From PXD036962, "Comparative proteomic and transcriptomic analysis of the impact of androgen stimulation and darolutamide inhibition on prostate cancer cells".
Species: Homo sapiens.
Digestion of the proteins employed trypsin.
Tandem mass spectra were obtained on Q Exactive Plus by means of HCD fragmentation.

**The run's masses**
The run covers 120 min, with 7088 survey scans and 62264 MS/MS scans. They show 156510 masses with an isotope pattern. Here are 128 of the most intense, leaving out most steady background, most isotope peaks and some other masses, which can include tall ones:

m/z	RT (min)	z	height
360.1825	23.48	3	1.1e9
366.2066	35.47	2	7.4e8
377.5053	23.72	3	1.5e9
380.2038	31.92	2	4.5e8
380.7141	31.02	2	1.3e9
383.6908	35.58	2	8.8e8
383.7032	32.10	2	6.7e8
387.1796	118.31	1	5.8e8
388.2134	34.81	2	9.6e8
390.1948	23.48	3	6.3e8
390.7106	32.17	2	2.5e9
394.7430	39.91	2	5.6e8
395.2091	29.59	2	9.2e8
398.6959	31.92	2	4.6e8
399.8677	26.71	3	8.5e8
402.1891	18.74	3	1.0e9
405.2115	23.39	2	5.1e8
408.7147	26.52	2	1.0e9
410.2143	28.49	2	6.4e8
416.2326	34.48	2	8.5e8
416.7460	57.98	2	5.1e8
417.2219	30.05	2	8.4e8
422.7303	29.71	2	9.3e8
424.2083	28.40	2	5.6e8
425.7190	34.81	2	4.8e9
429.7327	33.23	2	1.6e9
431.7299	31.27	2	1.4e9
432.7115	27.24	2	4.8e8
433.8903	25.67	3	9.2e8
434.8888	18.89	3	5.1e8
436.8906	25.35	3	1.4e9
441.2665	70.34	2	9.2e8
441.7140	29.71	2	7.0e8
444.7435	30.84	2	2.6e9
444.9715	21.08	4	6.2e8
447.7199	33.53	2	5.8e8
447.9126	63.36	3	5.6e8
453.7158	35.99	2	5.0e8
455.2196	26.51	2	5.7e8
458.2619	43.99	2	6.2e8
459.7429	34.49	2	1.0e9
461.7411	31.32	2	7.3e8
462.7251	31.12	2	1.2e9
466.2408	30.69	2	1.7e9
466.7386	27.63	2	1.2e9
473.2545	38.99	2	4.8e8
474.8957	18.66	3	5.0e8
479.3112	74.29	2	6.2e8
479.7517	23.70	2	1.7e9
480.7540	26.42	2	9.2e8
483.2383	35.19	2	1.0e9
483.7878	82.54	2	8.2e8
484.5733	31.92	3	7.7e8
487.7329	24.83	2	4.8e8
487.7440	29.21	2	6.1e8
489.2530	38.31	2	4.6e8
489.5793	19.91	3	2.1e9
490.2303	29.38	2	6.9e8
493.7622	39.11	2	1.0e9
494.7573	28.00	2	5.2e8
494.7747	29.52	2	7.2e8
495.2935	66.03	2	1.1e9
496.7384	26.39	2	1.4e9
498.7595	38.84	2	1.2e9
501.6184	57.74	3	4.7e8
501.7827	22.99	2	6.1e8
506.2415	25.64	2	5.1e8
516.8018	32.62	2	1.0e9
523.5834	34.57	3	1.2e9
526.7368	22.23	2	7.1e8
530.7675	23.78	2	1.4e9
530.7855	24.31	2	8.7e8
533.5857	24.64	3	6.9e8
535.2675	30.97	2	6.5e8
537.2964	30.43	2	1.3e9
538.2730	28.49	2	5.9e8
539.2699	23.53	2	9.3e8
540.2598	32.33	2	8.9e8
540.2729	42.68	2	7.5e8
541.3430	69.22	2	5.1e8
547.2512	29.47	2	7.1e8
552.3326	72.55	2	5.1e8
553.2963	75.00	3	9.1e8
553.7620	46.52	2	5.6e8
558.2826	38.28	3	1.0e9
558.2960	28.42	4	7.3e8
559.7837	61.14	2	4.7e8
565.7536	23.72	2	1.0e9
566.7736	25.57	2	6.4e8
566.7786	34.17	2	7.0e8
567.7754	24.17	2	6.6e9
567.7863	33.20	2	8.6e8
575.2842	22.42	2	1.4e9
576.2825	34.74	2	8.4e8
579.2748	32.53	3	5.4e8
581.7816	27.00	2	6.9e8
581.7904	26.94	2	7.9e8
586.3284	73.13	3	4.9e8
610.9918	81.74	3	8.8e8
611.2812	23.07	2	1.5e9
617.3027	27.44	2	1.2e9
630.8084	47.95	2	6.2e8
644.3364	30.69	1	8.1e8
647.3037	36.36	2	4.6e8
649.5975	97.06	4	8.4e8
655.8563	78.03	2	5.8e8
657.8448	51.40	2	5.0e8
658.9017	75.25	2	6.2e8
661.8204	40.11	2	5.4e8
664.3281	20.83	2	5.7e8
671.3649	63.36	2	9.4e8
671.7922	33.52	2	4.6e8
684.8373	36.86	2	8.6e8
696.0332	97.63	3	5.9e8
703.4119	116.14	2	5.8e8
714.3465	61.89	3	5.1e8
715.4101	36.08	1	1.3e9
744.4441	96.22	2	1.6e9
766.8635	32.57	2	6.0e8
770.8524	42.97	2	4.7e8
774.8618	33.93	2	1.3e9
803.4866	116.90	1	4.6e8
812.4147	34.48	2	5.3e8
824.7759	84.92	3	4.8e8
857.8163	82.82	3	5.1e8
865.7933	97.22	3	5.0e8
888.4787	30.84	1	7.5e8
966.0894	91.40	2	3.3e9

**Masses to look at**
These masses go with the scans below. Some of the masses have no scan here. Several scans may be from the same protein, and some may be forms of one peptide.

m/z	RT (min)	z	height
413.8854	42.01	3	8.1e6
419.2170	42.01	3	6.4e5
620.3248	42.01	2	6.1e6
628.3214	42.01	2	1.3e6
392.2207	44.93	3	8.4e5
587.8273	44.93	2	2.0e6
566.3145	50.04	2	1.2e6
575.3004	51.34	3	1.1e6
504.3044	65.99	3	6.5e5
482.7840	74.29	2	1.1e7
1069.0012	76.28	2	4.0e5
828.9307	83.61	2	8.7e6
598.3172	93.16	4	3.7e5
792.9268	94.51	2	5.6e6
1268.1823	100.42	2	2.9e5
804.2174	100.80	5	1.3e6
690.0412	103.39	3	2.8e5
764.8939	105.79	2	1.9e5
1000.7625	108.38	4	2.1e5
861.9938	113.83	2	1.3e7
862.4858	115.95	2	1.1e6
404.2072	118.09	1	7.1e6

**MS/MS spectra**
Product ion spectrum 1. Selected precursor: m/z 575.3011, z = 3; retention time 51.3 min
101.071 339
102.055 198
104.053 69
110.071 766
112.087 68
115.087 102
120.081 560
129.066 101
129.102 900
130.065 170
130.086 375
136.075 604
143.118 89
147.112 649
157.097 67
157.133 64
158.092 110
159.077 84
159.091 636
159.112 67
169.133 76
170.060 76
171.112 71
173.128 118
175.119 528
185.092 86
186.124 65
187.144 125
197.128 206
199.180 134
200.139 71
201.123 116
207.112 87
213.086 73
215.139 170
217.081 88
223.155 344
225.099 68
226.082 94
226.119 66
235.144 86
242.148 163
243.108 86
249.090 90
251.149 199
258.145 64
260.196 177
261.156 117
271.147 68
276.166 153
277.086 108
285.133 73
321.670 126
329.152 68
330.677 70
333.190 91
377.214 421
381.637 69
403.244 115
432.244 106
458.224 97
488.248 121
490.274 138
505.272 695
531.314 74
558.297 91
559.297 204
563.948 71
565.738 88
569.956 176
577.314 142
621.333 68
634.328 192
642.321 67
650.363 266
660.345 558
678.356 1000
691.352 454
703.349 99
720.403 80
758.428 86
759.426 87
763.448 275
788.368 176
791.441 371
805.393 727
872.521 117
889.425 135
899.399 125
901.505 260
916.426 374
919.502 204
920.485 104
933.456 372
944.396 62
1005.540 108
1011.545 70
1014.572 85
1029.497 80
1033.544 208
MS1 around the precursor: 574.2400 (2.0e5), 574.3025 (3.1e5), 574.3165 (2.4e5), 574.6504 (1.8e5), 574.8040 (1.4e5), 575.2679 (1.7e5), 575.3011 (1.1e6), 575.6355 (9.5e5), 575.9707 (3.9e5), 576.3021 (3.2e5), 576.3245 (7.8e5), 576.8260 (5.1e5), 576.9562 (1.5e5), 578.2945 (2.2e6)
Ion assignments: 175.119 = y1, 276.166 = y2, 377.214 = y3, 505.272 = y4, 691.352 = y5, 805.393 = y6, 933.456 = y7, 403.244 = b3, 490.274 = b4, 577.314 = b5, 678.356 = b6, 791.441 = b7, 919.502 = b8, 1033.544 = b9, 158.092 = y1-NH3, 488.248 = y4-NH3, 788.368 = y6-NH3, 916.426 = y7-NH3, 458.224 = y7-H2O++, 120.081 = b2-NH3++, 559.297 = b5-H2O, 660.345 = b6-H2O, 330.677 = b6-H2O++, 650.363 = a6, 763.448 = a7, 1005.540 = a9, 187.144 = int. TL-CO, 197.128 = int. TL-H2O, 215.139 = int. TL, 242.148 = int. LQ, 243.108 = int. QN, 101.071 = Imm-Q, 112.087 = Imm-R-NH3, 159.091 = Imm-W
Top candidate: RVFSSTLQNWQTTR (very strong)
From: Exportin-T (XPOT, O43592)

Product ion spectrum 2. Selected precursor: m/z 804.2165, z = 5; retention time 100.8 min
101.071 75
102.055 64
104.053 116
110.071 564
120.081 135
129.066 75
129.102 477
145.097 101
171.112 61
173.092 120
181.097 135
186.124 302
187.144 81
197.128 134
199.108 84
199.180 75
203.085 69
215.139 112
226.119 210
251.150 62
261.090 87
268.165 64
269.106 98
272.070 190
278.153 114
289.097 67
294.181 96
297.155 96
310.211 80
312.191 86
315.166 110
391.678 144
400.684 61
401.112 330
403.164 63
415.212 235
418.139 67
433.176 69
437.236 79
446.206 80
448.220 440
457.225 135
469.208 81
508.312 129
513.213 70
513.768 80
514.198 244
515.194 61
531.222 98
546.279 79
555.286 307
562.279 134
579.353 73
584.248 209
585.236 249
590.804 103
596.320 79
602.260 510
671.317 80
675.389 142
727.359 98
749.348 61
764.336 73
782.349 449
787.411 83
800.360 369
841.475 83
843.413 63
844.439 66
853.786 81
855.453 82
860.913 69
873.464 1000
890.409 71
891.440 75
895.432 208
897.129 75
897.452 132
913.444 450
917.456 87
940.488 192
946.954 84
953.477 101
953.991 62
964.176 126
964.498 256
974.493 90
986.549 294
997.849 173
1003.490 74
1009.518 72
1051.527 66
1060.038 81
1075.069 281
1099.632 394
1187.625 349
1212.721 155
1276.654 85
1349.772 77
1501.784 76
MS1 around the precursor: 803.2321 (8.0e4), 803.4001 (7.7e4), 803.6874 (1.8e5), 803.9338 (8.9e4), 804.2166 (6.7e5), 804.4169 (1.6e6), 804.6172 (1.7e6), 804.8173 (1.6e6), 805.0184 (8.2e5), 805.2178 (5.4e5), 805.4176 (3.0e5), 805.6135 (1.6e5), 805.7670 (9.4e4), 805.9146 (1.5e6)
Ion assignments: 278.153 = y2, 415.212 = y3, 562.279 = y4, 873.464 = y7, 437.236 = y7++, 986.549 = y8, 1099.632 = y9, 1212.721 = y10, 1349.772 = y11, 675.389 = y11++, 1075.069 = y18++, 1187.625 = y20++, 853.786 = y22+++, 940.488 = y24+++, 997.849 = y26+++, 289.097 = b2, 418.139 = b3, 531.222 = b4, 602.260 = b5, 800.360 = b7, 913.444 = b8, 129.102 = y1-H2O, 855.453 = y7-H2O, 953.991 = y16-NH3++, 272.070 = b2-NH3, 401.112 = b3-NH3, 513.213 = b4-H2O, 514.198 = b4-NH3, 584.248 = b5-H2O, 585.236 = b5-NH3, 782.349 = b7-H2O, 895.432 = b8-H2O, 974.493 = b18-H2O++, 101.071 = a1, 145.097 = int. TA-CO, 171.112 = int. PT-CO, 173.092 = int. TA, 181.097 = int. PT-H2O, 186.124 = int. GK, 187.144 = int. TL-CO, 197.128 = int. TL-H2O, 199.108 = int. PT, 203.085 = int. AM, 215.139 = int. TL, 226.119 = int. PQ, 251.150 = int. HL, 261.090 = int. ME, 269.106 = int. MH, 294.181 = int. PTL-H2O, 297.155 = int. EGK-H2O, 312.191 = int. PTL, 315.166 = int. EGK, 403.164 = int. C[+57.0215]EL, 433.176 = int. TAME, 446.206 = int. MEGK, 469.208 = int. PQQD, 596.320 = int. PTLFH, 727.359 = int. PTLFHM, 102.055 = Imm-E, 104.053 = Imm-M, 110.071 = Imm-H, 120.081 = Imm-F
Top candidate: QC[+57.0215]ELAPTLLTAMEGKPQPQQDSLMHLLIPTLFHMK (very strong)
From: Proteasome adapter and scaffold protein ECM29 (ECPAS, Q5VYK3)

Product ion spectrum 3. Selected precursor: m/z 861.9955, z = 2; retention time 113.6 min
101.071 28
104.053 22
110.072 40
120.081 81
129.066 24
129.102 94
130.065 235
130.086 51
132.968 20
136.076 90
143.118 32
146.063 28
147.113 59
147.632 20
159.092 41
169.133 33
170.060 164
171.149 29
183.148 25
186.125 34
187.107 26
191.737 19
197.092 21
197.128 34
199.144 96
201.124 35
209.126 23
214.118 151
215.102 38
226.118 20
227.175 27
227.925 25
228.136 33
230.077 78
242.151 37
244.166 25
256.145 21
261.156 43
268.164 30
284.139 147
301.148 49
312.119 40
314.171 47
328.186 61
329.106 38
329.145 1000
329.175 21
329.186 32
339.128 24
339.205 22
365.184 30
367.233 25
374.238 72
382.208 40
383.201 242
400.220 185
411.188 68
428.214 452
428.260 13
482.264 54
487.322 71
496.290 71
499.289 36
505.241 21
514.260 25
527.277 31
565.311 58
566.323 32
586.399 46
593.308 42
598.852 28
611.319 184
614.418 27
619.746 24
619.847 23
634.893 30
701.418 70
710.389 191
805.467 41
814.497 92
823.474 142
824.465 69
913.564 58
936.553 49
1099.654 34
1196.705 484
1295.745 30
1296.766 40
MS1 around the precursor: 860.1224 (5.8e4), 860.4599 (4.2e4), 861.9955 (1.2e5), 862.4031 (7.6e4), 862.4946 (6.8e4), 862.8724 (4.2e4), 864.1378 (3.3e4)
Ion assignments: 147.113 = y1, 261.156 = y2, 374.238 = y3, 487.322 = y4, 586.399 = y5, 701.418 = y6, 814.497 = y7, 913.564 = y8, 1099.654 = y9, 1196.705 = y10, 598.852 = y10++, 214.118 = b2, 329.145 = b3, 428.214 = b4, 527.277 = b5, 129.102 = y1-H2O, 130.086 = y1-NH3, 197.092 = b2-NH3, 312.119 = b3-NH3, 411.188 = b4-NH3, 186.125 = a2, 301.148 = a3, 400.220 = a4, 499.289 = a5, 169.133 = int. VP-CO, 171.149 = int. VV-CO, 187.107 = int. DV-CO, 197.128 = int. VP, 199.144 = int. VV, 215.102 = int. DV, 227.175 = int. IL, 228.136 = int. LN, 230.077 = int. ND, 256.145 = int. PW-CO, 284.139 = int. PW, 314.171 = int. DVV, 328.186 = int. VLD, 496.290 = int. PWVL, 611.319 = int. PWVLD, 710.389 = int. PWVLDV, 159.092 = Imm-W
Top candidate: VNDVVPWVLDVILNK (very strong)
From: Proteasome adapter and scaffold protein ECM29 (ECPAS, Q5VYK3)

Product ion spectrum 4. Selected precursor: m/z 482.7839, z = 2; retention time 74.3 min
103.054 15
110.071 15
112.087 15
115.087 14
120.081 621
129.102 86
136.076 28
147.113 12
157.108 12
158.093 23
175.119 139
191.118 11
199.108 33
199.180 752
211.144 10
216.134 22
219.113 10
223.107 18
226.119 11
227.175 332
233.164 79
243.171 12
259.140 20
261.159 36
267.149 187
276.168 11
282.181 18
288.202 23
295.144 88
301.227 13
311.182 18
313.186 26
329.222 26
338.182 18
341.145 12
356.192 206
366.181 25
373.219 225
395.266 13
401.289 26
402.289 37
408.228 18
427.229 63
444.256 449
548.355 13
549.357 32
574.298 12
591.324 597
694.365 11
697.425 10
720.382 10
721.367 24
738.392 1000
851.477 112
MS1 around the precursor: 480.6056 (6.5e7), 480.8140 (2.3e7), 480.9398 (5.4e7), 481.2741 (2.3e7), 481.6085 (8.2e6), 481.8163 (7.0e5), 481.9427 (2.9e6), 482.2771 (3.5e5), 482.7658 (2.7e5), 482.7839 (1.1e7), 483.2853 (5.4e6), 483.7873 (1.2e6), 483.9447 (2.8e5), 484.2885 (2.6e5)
Ion assignments: 175.119 = y1, 276.168 = y2, 373.219 = y3, 444.256 = y4, 591.324 = y5, 738.392 = y6, 851.477 = y7, 227.175 = b2, 157.108 = y1-H2O, 158.093 = y1-NH3, 259.140 = y2-NH3, 356.192 = y3-NH3, 427.229 = y4-NH3, 574.298 = y5-NH3, 720.382 = y6-H2O, 721.367 = y6-NH3, 199.180 = a2, 191.118 = int. FA-CO, 199.108 = int. PT, 219.113 = int. FA, 233.164 = int. LF-CO, 261.159 = int. LF, 267.149 = int. FF-CO, 295.144 = int. FF, 366.181 = int. FFA, 408.228 = int. LFF, 112.087 = Imm-R-NH3, 120.081 = Imm-F
Top candidate: LLFFAPTR (very strong)
From: Induced myeloid leukemia cell differentiation protein Mcl-1 (MCL1, Q07820)

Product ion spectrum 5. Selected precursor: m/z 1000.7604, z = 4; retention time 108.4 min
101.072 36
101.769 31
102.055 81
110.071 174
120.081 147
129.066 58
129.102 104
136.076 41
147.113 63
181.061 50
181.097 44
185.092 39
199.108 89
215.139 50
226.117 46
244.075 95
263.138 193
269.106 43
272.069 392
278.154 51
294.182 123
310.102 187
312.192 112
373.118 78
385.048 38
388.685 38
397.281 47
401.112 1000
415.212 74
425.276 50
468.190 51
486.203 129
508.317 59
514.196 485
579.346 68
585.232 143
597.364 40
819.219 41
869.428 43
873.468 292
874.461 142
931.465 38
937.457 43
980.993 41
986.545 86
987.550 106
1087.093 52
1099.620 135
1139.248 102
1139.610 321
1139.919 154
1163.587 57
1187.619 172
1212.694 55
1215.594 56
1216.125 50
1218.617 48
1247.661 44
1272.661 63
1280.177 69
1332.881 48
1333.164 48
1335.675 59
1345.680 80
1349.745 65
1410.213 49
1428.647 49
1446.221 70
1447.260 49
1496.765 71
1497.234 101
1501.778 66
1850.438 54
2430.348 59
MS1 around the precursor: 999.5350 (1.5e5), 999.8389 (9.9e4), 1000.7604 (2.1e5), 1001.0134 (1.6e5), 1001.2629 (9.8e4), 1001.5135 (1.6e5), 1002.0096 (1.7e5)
Compared with scan 2, this peptide measures about 17.03 Da lighter. Recurring here: that scan's y2, y3, y7, y8, y9, y10 and y20++. Shifted by that mass: that scan's b2 to 272.069, b3 to 401.112, b4 to 514.196, b5 to 585.232.
Ion assignments: 147.113 = y1, 278.154 = y2, 415.212 = y3, 873.468 = y7, 986.545 = y8, 1099.620 = y9, 1212.694 = y10, 1187.619 = y20++, 1280.177 = y22++, 1410.213 = y24++, 1139.248 = y30+++, 272.069 = b2, 401.112 = b3, 514.196 = b4, 585.232 = b5, 129.102 = y1-H2O, 1335.675 = y23-H2O++, 1163.587 = b11-H2O, 244.075 = a2, 373.118 = a3, 486.203 = a4, 181.097 = int. PT-H2O, 199.108 = int. PT, 215.139 = int. TL, 226.117 = int. PQ, 269.106 = int. MH, 294.182 = int. PTL-H2O, 312.192 = int. PTL, 425.276 = int. PTLL, 101.072 = Imm-Q, 102.055 = Imm-E, 110.071 = Imm-H, 120.081 = Imm-F, 987.550 = y8 13C
Top candidate: [-17.0265]-QC[+57.0215]ELAPTLLTAMEGKPQPQQDSLMHLLIPTLFHMK (strong)
From: Proteasome adapter and scaffold protein ECM29 (ECPAS, Q5VYK3)

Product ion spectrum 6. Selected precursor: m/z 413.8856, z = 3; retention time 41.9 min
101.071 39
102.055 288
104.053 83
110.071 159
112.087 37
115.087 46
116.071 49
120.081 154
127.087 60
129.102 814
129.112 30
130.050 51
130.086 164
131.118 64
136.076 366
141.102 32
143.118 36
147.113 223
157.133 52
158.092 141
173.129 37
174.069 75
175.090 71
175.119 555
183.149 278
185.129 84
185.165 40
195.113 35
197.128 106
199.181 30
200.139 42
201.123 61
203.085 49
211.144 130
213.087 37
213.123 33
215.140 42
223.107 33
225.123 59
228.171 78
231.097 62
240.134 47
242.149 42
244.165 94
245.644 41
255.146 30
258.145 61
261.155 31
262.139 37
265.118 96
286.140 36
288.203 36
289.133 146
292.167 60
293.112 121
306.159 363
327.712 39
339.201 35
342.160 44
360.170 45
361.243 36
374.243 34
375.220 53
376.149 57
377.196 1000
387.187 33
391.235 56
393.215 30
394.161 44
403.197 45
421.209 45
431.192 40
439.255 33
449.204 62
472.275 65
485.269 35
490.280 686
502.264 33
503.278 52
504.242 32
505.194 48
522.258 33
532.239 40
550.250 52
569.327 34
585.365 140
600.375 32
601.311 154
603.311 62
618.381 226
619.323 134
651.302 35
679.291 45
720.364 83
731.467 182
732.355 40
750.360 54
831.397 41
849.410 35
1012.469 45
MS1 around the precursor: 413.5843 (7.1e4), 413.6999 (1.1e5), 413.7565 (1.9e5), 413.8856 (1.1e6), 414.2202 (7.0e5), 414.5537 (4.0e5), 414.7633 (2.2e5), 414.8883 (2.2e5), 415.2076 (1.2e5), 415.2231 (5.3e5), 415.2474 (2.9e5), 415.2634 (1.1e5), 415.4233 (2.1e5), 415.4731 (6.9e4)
Ion assignments: 175.119 = y1, 306.159 = y2, 377.196 = y3, 490.280 = y4, 245.644 = y4++, 619.323 = y5, 720.364 = y6, 849.410 = y7, 1012.469 = y8, 228.171 = b2, 391.235 = b3, 750.360 = b6, 158.092 = y1-NH3, 289.133 = y2-NH3, 360.170 = y3-NH3, 601.311 = y5-H2O, 831.397 = y7-H2O, 211.144 = b2-NH3, 502.264 = b4-H2O, 603.311 = b5-H2O, 732.355 = b6-H2O, 157.133 = int. LA-CO, 175.090 = int. AM-CO, 185.129 = int. LA, 203.085 = int. AM, 213.087 = int. ET-H2O, 231.097 = int. ET, 265.118 = int. YE-CO, 292.167 = int. KY, 293.112 = int. YE, 376.149 = int. YET-H2O, 394.161 = int. YET, 403.197 = int. KYE-H2O, 421.209 = int. KYE, 522.258 = int. KYET, 102.055 = Imm-E, 104.053 = Imm-M, 112.087 = Imm-R-NH3, 129.112 = Imm-R, 136.076 = Imm-Y
Top candidate: VKYETELAMR (very strong)
From: Keratin, type I cytoskeletal 18 (KRT18, P05783) (or a close relative)

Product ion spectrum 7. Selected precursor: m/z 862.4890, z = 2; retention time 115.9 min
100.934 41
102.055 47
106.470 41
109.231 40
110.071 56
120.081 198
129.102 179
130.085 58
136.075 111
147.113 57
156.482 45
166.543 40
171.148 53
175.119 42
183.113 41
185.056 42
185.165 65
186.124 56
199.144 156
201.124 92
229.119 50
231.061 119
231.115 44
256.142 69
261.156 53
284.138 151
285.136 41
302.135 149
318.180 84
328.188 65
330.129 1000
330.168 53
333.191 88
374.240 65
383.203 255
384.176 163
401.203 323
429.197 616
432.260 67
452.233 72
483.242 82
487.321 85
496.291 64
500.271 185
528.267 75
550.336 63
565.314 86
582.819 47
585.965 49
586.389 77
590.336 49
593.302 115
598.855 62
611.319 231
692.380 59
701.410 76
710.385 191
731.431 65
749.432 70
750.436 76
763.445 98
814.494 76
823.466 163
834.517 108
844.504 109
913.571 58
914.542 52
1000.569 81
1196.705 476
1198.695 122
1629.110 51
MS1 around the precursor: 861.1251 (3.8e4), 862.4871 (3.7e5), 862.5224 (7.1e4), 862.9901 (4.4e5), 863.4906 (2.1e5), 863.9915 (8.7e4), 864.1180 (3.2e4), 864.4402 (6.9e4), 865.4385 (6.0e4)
Against scan 3, this peptide measures about 0.99 Da heavier. Recurring here: that scan's y1, y2, y3, y4, y5, y8, y10 and y10++. Moved by the same mass: that scan's b3 to 330.129, b4 to 429.197, b5 to 528.267.
Ion assignments: 147.113 = y1, 261.156 = y2, 374.240 = y3, 487.321 = y4, 586.389 = y5, 913.571 = y8, 1196.705 = y10, 598.855 = y10++, 330.129 = b3, 429.197 = b4, 528.267 = b5, 129.102 = y1-H2O, 130.085 = y1-NH3, 590.336 = y10-NH3++, 302.135 = a3, 401.203 = a4, 500.271 = a5, 328.188 = int. VLD, 496.291 = int. PWVL, 611.319 = int. PWVLD, 710.385 = int. PWVLDV
Top candidate: VN[+0.9840]DVVPWVLDVILNK (very strong)
From: Proteasome adapter and scaffold protein ECM29 (ECPAS, Q5VYK3)

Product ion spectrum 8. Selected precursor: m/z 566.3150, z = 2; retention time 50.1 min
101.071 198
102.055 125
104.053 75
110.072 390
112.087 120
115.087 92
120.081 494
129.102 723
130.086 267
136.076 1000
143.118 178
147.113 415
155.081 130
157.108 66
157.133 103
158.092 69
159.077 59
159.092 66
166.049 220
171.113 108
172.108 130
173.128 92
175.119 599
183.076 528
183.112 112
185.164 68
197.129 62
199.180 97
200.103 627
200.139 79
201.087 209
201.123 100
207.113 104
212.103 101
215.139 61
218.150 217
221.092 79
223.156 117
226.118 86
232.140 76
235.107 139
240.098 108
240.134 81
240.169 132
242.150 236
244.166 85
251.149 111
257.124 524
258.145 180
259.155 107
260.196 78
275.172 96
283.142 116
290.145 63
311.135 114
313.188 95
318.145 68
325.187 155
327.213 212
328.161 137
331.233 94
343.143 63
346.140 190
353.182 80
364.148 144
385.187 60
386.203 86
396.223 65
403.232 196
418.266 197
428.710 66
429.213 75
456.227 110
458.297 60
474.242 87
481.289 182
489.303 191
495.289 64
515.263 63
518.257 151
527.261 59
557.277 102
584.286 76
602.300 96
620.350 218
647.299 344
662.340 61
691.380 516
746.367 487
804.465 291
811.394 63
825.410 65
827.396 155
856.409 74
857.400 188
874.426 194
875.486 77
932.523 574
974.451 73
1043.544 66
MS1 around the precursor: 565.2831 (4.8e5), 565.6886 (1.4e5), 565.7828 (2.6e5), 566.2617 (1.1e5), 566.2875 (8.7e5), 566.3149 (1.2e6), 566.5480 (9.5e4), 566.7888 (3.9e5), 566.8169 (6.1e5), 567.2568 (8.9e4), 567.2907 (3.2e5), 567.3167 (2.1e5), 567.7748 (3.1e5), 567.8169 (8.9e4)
Ion assignments: 147.113 = y1, 218.150 = y2, 331.233 = y3, 418.266 = y4, 489.303 = y5, 691.380 = y7, 804.465 = y8, 932.523 = y10, 200.103 = b2, 257.124 = b3, 328.161 = b4, 129.102 = y1-H2O, 130.086 = y1-NH3, 200.139 = y2-H2O, 201.123 = y2-NH3, 183.076 = b2-NH3, 240.098 = b3-NH3, 311.135 = b4-NH3, 172.108 = a2, 242.150 = int. GAI, 313.188 = int. GAIA, 101.071 = Imm-Q, 104.053 = Imm-M
Top candidate: AQGAIAMASIAK (very strong)
From: Proteasome adapter and scaffold protein ECM29 (ECPAS, Q5VYK3)

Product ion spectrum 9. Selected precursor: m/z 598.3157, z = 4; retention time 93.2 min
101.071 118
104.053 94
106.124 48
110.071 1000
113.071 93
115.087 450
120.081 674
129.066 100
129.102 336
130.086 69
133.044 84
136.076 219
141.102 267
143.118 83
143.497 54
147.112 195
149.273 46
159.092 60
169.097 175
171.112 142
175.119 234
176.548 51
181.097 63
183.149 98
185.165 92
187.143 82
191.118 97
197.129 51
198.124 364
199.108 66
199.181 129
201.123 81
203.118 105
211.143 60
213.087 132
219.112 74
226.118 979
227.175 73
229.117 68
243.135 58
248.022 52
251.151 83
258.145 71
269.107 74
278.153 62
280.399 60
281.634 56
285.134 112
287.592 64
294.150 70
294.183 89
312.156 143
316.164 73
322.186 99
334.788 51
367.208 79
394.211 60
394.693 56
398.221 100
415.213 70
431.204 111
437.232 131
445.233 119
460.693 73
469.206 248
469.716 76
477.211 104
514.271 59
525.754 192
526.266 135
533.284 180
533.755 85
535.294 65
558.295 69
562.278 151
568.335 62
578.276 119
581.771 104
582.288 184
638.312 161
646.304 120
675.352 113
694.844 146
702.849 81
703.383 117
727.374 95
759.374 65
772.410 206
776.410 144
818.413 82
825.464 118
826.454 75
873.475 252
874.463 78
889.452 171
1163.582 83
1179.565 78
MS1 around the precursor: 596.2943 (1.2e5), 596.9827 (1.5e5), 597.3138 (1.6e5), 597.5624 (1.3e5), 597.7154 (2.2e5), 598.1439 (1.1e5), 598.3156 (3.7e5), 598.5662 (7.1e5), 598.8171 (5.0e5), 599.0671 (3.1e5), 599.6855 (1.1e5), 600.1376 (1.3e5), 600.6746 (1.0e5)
Relative to scan 2, this peptide measures about 1626.81 Da lighter. Recurring here: scan 2's y2, y3, y4 and y7++.
Ion assignments: 147.112 = y1, 278.153 = y2, 415.213 = y3, 562.278 = y4, 776.410 = y6, 437.232 = y7++, 226.118 = b2, 646.304 = b11++, 702.849 = b12++, 129.102 = y1-H2O, 130.086 = y1-NH3, 198.124 = a2, 398.221 = int. LFH, 469.206 = int. PQQD, 101.071 = Imm-Q, 104.053 = Imm-M, 110.071 = Imm-H, 120.081 = Imm-F
Top candidate: PQPQQDSLM[+15.9949]HLLIPTLFHMK (very strong)
From: Proteasome adapter and scaffold protein ECM29 (ECPAS, Q5VYK3)

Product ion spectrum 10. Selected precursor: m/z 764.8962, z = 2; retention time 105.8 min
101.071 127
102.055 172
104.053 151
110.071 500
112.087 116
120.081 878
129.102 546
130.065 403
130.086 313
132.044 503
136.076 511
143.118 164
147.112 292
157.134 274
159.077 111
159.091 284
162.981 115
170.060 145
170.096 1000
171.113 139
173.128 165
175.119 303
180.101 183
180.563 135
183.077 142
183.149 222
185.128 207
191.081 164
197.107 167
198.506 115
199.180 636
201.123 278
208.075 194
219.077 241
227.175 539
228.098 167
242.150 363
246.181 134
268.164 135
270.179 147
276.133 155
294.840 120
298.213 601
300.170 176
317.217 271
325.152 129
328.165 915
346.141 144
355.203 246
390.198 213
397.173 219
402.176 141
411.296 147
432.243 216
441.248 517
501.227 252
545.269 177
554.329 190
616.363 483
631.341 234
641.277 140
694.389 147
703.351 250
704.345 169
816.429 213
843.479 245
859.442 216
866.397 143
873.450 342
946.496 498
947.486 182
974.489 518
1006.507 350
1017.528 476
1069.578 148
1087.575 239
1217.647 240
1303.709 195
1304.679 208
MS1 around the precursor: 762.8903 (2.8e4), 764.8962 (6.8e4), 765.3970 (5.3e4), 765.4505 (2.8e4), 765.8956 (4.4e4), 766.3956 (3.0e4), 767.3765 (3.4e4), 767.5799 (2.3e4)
Ion assignments: no assignments
Top candidate: no reliable match

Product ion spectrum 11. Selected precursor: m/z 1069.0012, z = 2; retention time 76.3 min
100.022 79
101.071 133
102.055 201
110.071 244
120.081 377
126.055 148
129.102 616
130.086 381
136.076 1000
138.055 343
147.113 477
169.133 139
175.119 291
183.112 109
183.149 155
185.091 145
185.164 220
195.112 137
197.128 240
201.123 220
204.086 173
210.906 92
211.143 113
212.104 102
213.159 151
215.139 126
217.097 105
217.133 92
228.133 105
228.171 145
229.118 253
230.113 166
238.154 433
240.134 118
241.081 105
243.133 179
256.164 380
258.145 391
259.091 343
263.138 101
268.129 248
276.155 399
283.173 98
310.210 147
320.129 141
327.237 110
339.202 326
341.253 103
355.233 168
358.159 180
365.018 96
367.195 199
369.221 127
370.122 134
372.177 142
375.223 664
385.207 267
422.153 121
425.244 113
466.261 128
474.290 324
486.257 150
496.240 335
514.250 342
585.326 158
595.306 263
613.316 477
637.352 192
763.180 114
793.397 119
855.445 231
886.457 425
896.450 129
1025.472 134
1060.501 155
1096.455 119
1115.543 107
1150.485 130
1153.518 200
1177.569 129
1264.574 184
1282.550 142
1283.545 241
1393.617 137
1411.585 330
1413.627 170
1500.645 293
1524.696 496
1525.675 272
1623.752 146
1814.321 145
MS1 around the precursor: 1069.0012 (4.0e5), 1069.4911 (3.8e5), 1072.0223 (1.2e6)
Ion assignments: 147.113 = y1, 276.155 = y2, 375.223 = y3, 474.290 = y4, 637.352 = y5, 1153.518 = y9, 1282.550 = y10, 1411.585 = y11, 1524.696 = y12, 1623.752 = y13, 256.164 = b2, 385.207 = b3, 514.250 = b4, 613.316 = b5, 855.445 = b7, 1500.645 = b12, 130.086 = y1-NH3, 258.145 = y2-H2O, 1264.574 = y10-H2O, 1393.617 = y11-H2O, 238.154 = b2-H2O, 367.195 = b3-H2O, 496.240 = b4-H2O, 595.306 = b5-H2O, 129.102 = a1, 228.171 = a2, 486.257 = a4, 585.326 = a5, 1060.501 = precursor-NH3++, 185.164 = int. VL-CO, 201.123 = int. VE-CO, 213.159 = int. VL, 215.139 = int. LE-CO, 229.118 = int. VE, 241.081 = int. EE-H2O, 243.133 = int. LE, 259.091 = int. EE, 263.138 = int. YV, 358.159 = int. VEE, 372.177 = int. LEE, 422.153 = int. EEY, 102.055 = Imm-E, 136.076 = Imm-Y
Top candidate: [+27.9949]-KVEEVLEEEEEEYVVEK (weak); or K[+27.9949]VEEVLEEEEEEYVVEK (very weak)
From: Chromobox protein homolog 1 (CBX1, P83916), if the peptide is right

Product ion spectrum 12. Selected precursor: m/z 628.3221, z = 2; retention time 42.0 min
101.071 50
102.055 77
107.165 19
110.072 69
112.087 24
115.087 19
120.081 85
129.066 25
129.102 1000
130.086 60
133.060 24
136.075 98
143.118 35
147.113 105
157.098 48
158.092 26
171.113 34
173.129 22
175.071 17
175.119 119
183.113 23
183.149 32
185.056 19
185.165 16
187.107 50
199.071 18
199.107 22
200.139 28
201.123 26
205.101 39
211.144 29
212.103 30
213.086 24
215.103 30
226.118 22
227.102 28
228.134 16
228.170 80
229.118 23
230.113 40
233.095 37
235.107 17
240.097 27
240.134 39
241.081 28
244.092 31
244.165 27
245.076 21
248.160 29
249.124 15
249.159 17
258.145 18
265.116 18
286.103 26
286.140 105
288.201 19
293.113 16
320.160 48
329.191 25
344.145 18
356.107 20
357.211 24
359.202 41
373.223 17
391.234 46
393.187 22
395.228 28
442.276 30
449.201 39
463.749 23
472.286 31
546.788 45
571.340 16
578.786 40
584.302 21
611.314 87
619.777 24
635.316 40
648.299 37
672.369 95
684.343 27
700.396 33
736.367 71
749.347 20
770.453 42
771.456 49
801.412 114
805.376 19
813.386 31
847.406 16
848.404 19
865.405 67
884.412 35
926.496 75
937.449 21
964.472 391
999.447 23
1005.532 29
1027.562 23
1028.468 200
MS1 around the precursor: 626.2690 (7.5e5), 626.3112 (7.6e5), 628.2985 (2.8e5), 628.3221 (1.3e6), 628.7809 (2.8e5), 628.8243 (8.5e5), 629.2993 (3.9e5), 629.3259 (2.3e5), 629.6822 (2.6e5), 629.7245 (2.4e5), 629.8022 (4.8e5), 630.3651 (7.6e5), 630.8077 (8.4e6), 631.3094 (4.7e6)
Against scan 6, the neutral mass is about 15.99 Da heavier. Shared peaks include that scan's b2, b3 and y1. Shifted by that mass: scan 6's y3 to 393.187, y5 to 635.316, y6 to 736.367, y7 to 865.405, y8 to 1028.468.
Ion assignments: 175.119 = y1, 393.187 = y3, 635.316 = y5, 736.367 = y6, 865.405 = y7, 1028.468 = y8, 578.786 = y9++, 228.170 = b2, 391.234 = b3, 158.092 = y1-NH3, 329.191 = y3-CH4SO, 442.276 = y4-CH4SO, 672.369 = y6-CH4SO, 801.412 = y7-CH4SO, 847.406 = y7-H2O, 964.472 = y8-CH4SO, 546.788 = y9-CH4SO++, 211.144 = b2-NH3, 373.223 = b3-H2O, 102.055 = Imm-E, 112.087 = Imm-R-NH3, 136.075 = Imm-Y
Top candidate: VKYETELAM[+15.9949]R (very strong)
From: Keratin, type I cytoskeletal 18 (KRT18, P05783) (or a close relative)

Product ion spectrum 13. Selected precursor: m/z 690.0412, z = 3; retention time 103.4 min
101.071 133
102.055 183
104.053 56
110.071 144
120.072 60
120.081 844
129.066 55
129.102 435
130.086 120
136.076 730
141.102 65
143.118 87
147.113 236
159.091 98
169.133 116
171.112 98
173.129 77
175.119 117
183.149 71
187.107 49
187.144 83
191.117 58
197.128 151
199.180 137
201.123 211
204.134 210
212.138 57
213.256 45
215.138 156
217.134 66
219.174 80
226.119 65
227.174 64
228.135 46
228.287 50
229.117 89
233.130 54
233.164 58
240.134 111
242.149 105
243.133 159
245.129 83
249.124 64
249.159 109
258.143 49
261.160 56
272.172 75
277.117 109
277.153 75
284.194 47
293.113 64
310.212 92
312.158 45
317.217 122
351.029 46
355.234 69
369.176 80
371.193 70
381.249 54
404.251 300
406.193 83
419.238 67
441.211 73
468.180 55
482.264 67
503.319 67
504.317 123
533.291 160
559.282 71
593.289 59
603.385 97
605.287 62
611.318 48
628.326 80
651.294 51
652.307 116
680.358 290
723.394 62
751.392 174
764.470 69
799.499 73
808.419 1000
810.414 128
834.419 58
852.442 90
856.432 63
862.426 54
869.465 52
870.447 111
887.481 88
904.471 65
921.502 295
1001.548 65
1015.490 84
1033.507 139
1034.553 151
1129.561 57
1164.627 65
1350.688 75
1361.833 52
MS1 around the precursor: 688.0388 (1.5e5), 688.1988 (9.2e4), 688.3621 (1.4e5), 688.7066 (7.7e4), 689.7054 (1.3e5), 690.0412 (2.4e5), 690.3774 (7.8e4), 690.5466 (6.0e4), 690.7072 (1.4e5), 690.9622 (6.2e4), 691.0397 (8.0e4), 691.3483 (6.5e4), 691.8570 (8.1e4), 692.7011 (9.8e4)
Ion assignments: 147.113 = y1, 204.134 = y2, 317.217 = y3, 404.251 = y4, 533.291 = y5, 680.358 = y6, 751.392 = y7, 808.419 = y8, 921.502 = y9, 258.143 = b2, 628.326 = b5, 870.447 = b7, 1033.507 = b8, 129.102 = y1-H2O, 130.086 = y1-NH3, 187.107 = y2-NH3, 904.471 = y9-NH3, 240.134 = b2-H2O, 369.176 = b3-H2O, 482.264 = b4-H2O, 723.394 = b6-H2O, 852.442 = b7-H2O, 1015.490 = b8-H2O, 1129.561 = b9-NH3, 102.055 = a1, 129.066 = int. GA, 143.118 = int. LG-CO, 171.112 = int. LG, 173.129 = int. SL-CO, 199.180 = int. LL-CO, 201.123 = int. SL, 215.138 = int. EL-CO, 227.174 = int. LL, 242.149 = int. LQ, 243.133 = int. EL, 249.124 = int. FE-CO, 249.159 = int. YL-CO, 277.117 = int. FE, 277.153 = int. YL, 284.194 = int. LLG, 293.113 = int. EY, 355.234 = int. LQL, 371.193 = int. ELQ, 406.193 = int. LEY, 101.071 = Imm-Q, 120.081 = Imm-F, 136.076 = Imm-Y
Top candidate: EKELQLEYLLGAFESLGK with an M+1 precursor (very strong)
From: Proteasome adapter and scaffold protein ECM29 (ECPAS, Q5VYK3)

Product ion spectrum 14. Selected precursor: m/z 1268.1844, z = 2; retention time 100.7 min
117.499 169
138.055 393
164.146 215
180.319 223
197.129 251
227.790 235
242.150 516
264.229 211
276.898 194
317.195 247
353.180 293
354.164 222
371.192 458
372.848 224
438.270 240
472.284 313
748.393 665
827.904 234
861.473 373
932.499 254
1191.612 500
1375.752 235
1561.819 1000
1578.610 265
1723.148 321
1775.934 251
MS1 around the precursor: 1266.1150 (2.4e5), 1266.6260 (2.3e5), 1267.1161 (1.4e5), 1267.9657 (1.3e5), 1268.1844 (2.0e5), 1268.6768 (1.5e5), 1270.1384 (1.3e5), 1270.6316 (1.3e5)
Ion assignments: 317.195 = y3, 748.393 = y8, 861.473 = y9, 932.499 = y10, 1191.612 = y13, 1375.752 = y15, 1561.819 = y17, 1775.934 = y19, 242.150 = b2, 371.192 = b3, 353.180 = b3-H2O, 354.164 = b3-NH3
Top candidate: QIELQFTIGEAITSAAIGTSSVAAR with an M+1 precursor (strong)
From: Proteasome adapter and scaffold protein ECM29 (ECPAS, Q5VYK3)

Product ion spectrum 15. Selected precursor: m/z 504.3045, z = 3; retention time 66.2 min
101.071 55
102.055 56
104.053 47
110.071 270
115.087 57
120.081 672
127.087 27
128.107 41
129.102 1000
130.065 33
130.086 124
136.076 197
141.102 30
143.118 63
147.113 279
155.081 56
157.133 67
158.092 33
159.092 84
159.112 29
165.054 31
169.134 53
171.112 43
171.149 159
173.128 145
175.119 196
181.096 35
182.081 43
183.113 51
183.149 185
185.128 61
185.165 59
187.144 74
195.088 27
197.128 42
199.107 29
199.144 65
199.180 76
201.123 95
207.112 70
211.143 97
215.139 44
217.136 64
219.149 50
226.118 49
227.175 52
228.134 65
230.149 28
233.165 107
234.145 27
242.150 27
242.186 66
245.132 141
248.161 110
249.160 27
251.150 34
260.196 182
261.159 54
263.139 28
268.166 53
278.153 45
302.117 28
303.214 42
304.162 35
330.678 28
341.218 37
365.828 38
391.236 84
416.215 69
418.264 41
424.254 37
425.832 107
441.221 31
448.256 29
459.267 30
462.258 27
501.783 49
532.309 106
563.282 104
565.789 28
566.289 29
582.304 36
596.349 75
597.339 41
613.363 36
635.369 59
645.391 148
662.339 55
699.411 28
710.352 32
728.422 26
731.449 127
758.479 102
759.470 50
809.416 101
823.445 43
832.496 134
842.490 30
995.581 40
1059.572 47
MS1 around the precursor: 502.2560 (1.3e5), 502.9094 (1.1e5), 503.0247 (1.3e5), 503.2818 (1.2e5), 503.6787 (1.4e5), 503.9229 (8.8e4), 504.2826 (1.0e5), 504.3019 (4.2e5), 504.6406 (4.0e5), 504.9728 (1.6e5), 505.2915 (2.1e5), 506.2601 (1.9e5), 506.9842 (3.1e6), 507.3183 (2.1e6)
Ion assignments: 147.113 = y1, 248.161 = y2, 418.264 = y4, 532.309 = y5, 645.391 = y6, 758.479 = y7, 501.783 = y9++, 1059.572 = y10, 635.369 = y12++, 699.411 = y13++, 242.186 = b2, 129.102 = y1-H2O, 130.086 = y1-NH3, 230.149 = y2-H2O, 201.123 = y4-NH3++, 995.581 = y10-CH4SO, 104.053 = Imm-M
Top candidate: IKPLGPM[+15.9949]LLNGLTK (very strong)
From: Proteasome adapter and scaffold protein ECM29 (ECPAS, Q5VYK3)

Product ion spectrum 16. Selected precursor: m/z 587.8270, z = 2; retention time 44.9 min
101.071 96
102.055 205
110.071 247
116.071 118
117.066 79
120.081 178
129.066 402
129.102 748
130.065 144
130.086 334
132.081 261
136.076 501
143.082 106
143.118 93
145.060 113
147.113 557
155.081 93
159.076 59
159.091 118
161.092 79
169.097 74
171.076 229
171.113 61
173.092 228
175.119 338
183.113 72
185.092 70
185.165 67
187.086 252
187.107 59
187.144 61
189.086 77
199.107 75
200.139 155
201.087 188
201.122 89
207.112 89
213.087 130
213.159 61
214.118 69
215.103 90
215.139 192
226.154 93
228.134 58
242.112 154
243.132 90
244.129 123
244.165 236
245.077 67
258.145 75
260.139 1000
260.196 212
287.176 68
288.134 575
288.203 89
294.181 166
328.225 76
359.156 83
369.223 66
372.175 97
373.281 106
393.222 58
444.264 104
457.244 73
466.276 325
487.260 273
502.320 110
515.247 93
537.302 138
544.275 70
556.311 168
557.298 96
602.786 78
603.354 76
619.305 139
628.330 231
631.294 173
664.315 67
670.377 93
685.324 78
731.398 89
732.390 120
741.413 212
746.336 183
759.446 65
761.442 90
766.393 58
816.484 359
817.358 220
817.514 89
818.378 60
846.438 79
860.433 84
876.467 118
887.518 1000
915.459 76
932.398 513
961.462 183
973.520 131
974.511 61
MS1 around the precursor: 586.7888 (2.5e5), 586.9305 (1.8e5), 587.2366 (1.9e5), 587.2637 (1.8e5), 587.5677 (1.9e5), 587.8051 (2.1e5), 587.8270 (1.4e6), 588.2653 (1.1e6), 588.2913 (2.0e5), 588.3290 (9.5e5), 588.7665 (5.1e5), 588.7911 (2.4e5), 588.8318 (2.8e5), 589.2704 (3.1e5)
Ion assignments: 147.113 = y1, 260.196 = y2, 373.281 = y3, 502.320 = y4, 816.484 = y7, 887.518 = y8, 444.264 = y8++, 537.302 = y9++, 288.134 = b2, 915.459 = b8, 129.102 = y1-H2O, 130.086 = y1-NH3, 260.139 = a2, 372.175 = int. EEL, 102.055 = Imm-E, 159.091 = Imm-W
Top candidate: TWAGKEELLK (very strong)
From: Proteasome adapter and scaffold protein ECM29 (ECPAS, Q5VYK3)
Likely interfering peptide: SGVDADSSYFK/2 at m/z 588.27, with 145.060 = b2, 244.129 = b3, 294.181 = y2, 359.156 = b4, 457.244 = y3, 544.275 = y4, 746.336 = y6, 932.398 = y8

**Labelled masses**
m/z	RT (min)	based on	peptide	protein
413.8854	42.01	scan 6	VKYETELAMR	KRT18 (or a close relative)
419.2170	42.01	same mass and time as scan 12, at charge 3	VKYETELAM[+15.9949]R	KRT18 (or a close relative)
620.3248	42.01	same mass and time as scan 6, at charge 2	VKYETELAMR	KRT18 (or a close relative)
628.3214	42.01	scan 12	VKYETELAM[+15.9949]R	KRT18 (or a close relative)
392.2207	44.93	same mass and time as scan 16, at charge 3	TWAGKEELLK	ECPAS
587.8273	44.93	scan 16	TWAGKEELLK	ECPAS
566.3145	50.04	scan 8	AQGAIAMASIAK	ECPAS
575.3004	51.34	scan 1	RVFSSTLQNWQTTR	XPOT
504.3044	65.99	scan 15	IKPLGPM[+15.9949]LLNGLTK	ECPAS
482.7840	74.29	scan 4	LLFFAPTR	MCL1
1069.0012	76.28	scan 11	[+27.9949]-KVEEVLEEEEEEYVVEK (uncertain)	CBX1, if the peptide is right
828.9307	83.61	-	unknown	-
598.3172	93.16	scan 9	PQPQQDSLM[+15.9949]HLLIPTLFHMK	ECPAS
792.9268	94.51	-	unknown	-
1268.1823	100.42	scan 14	QIELQFTIGEAITSAAIGTSSVAAR with an M+1 precursor	ECPAS
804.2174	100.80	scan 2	QC[+57.0215]ELAPTLLTAMEGKPQPQQDSLMHLLIPTLFHMK	ECPAS
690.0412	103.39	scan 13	EKELQLEYLLGAFESLGK with an M+1 precursor	ECPAS
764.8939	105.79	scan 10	unknown	-
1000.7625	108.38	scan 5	[-17.0265]-QC[+57.0215]ELAPTLLTAMEGKPQPQQDSLMHLLIPTLFHMK	ECPAS
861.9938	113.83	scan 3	VNDVVPWVLDVILNK	ECPAS
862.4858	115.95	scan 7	VN[+0.9840]DVVPWVLDVILNK	ECPAS
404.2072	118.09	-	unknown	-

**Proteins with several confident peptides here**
- Scans 2, 3, 5, 7, 8, 9, 13, 14, 15 and 16: 8 peptides of Proteasome adapter and scaffold protein ECM29 (ECPAS, Q5VYK3). These scans cover residues 115-149, 391-404, 893-917, 935-949, 1545-1556, 1581-1590 and 1684-1701 of its 1845 residues.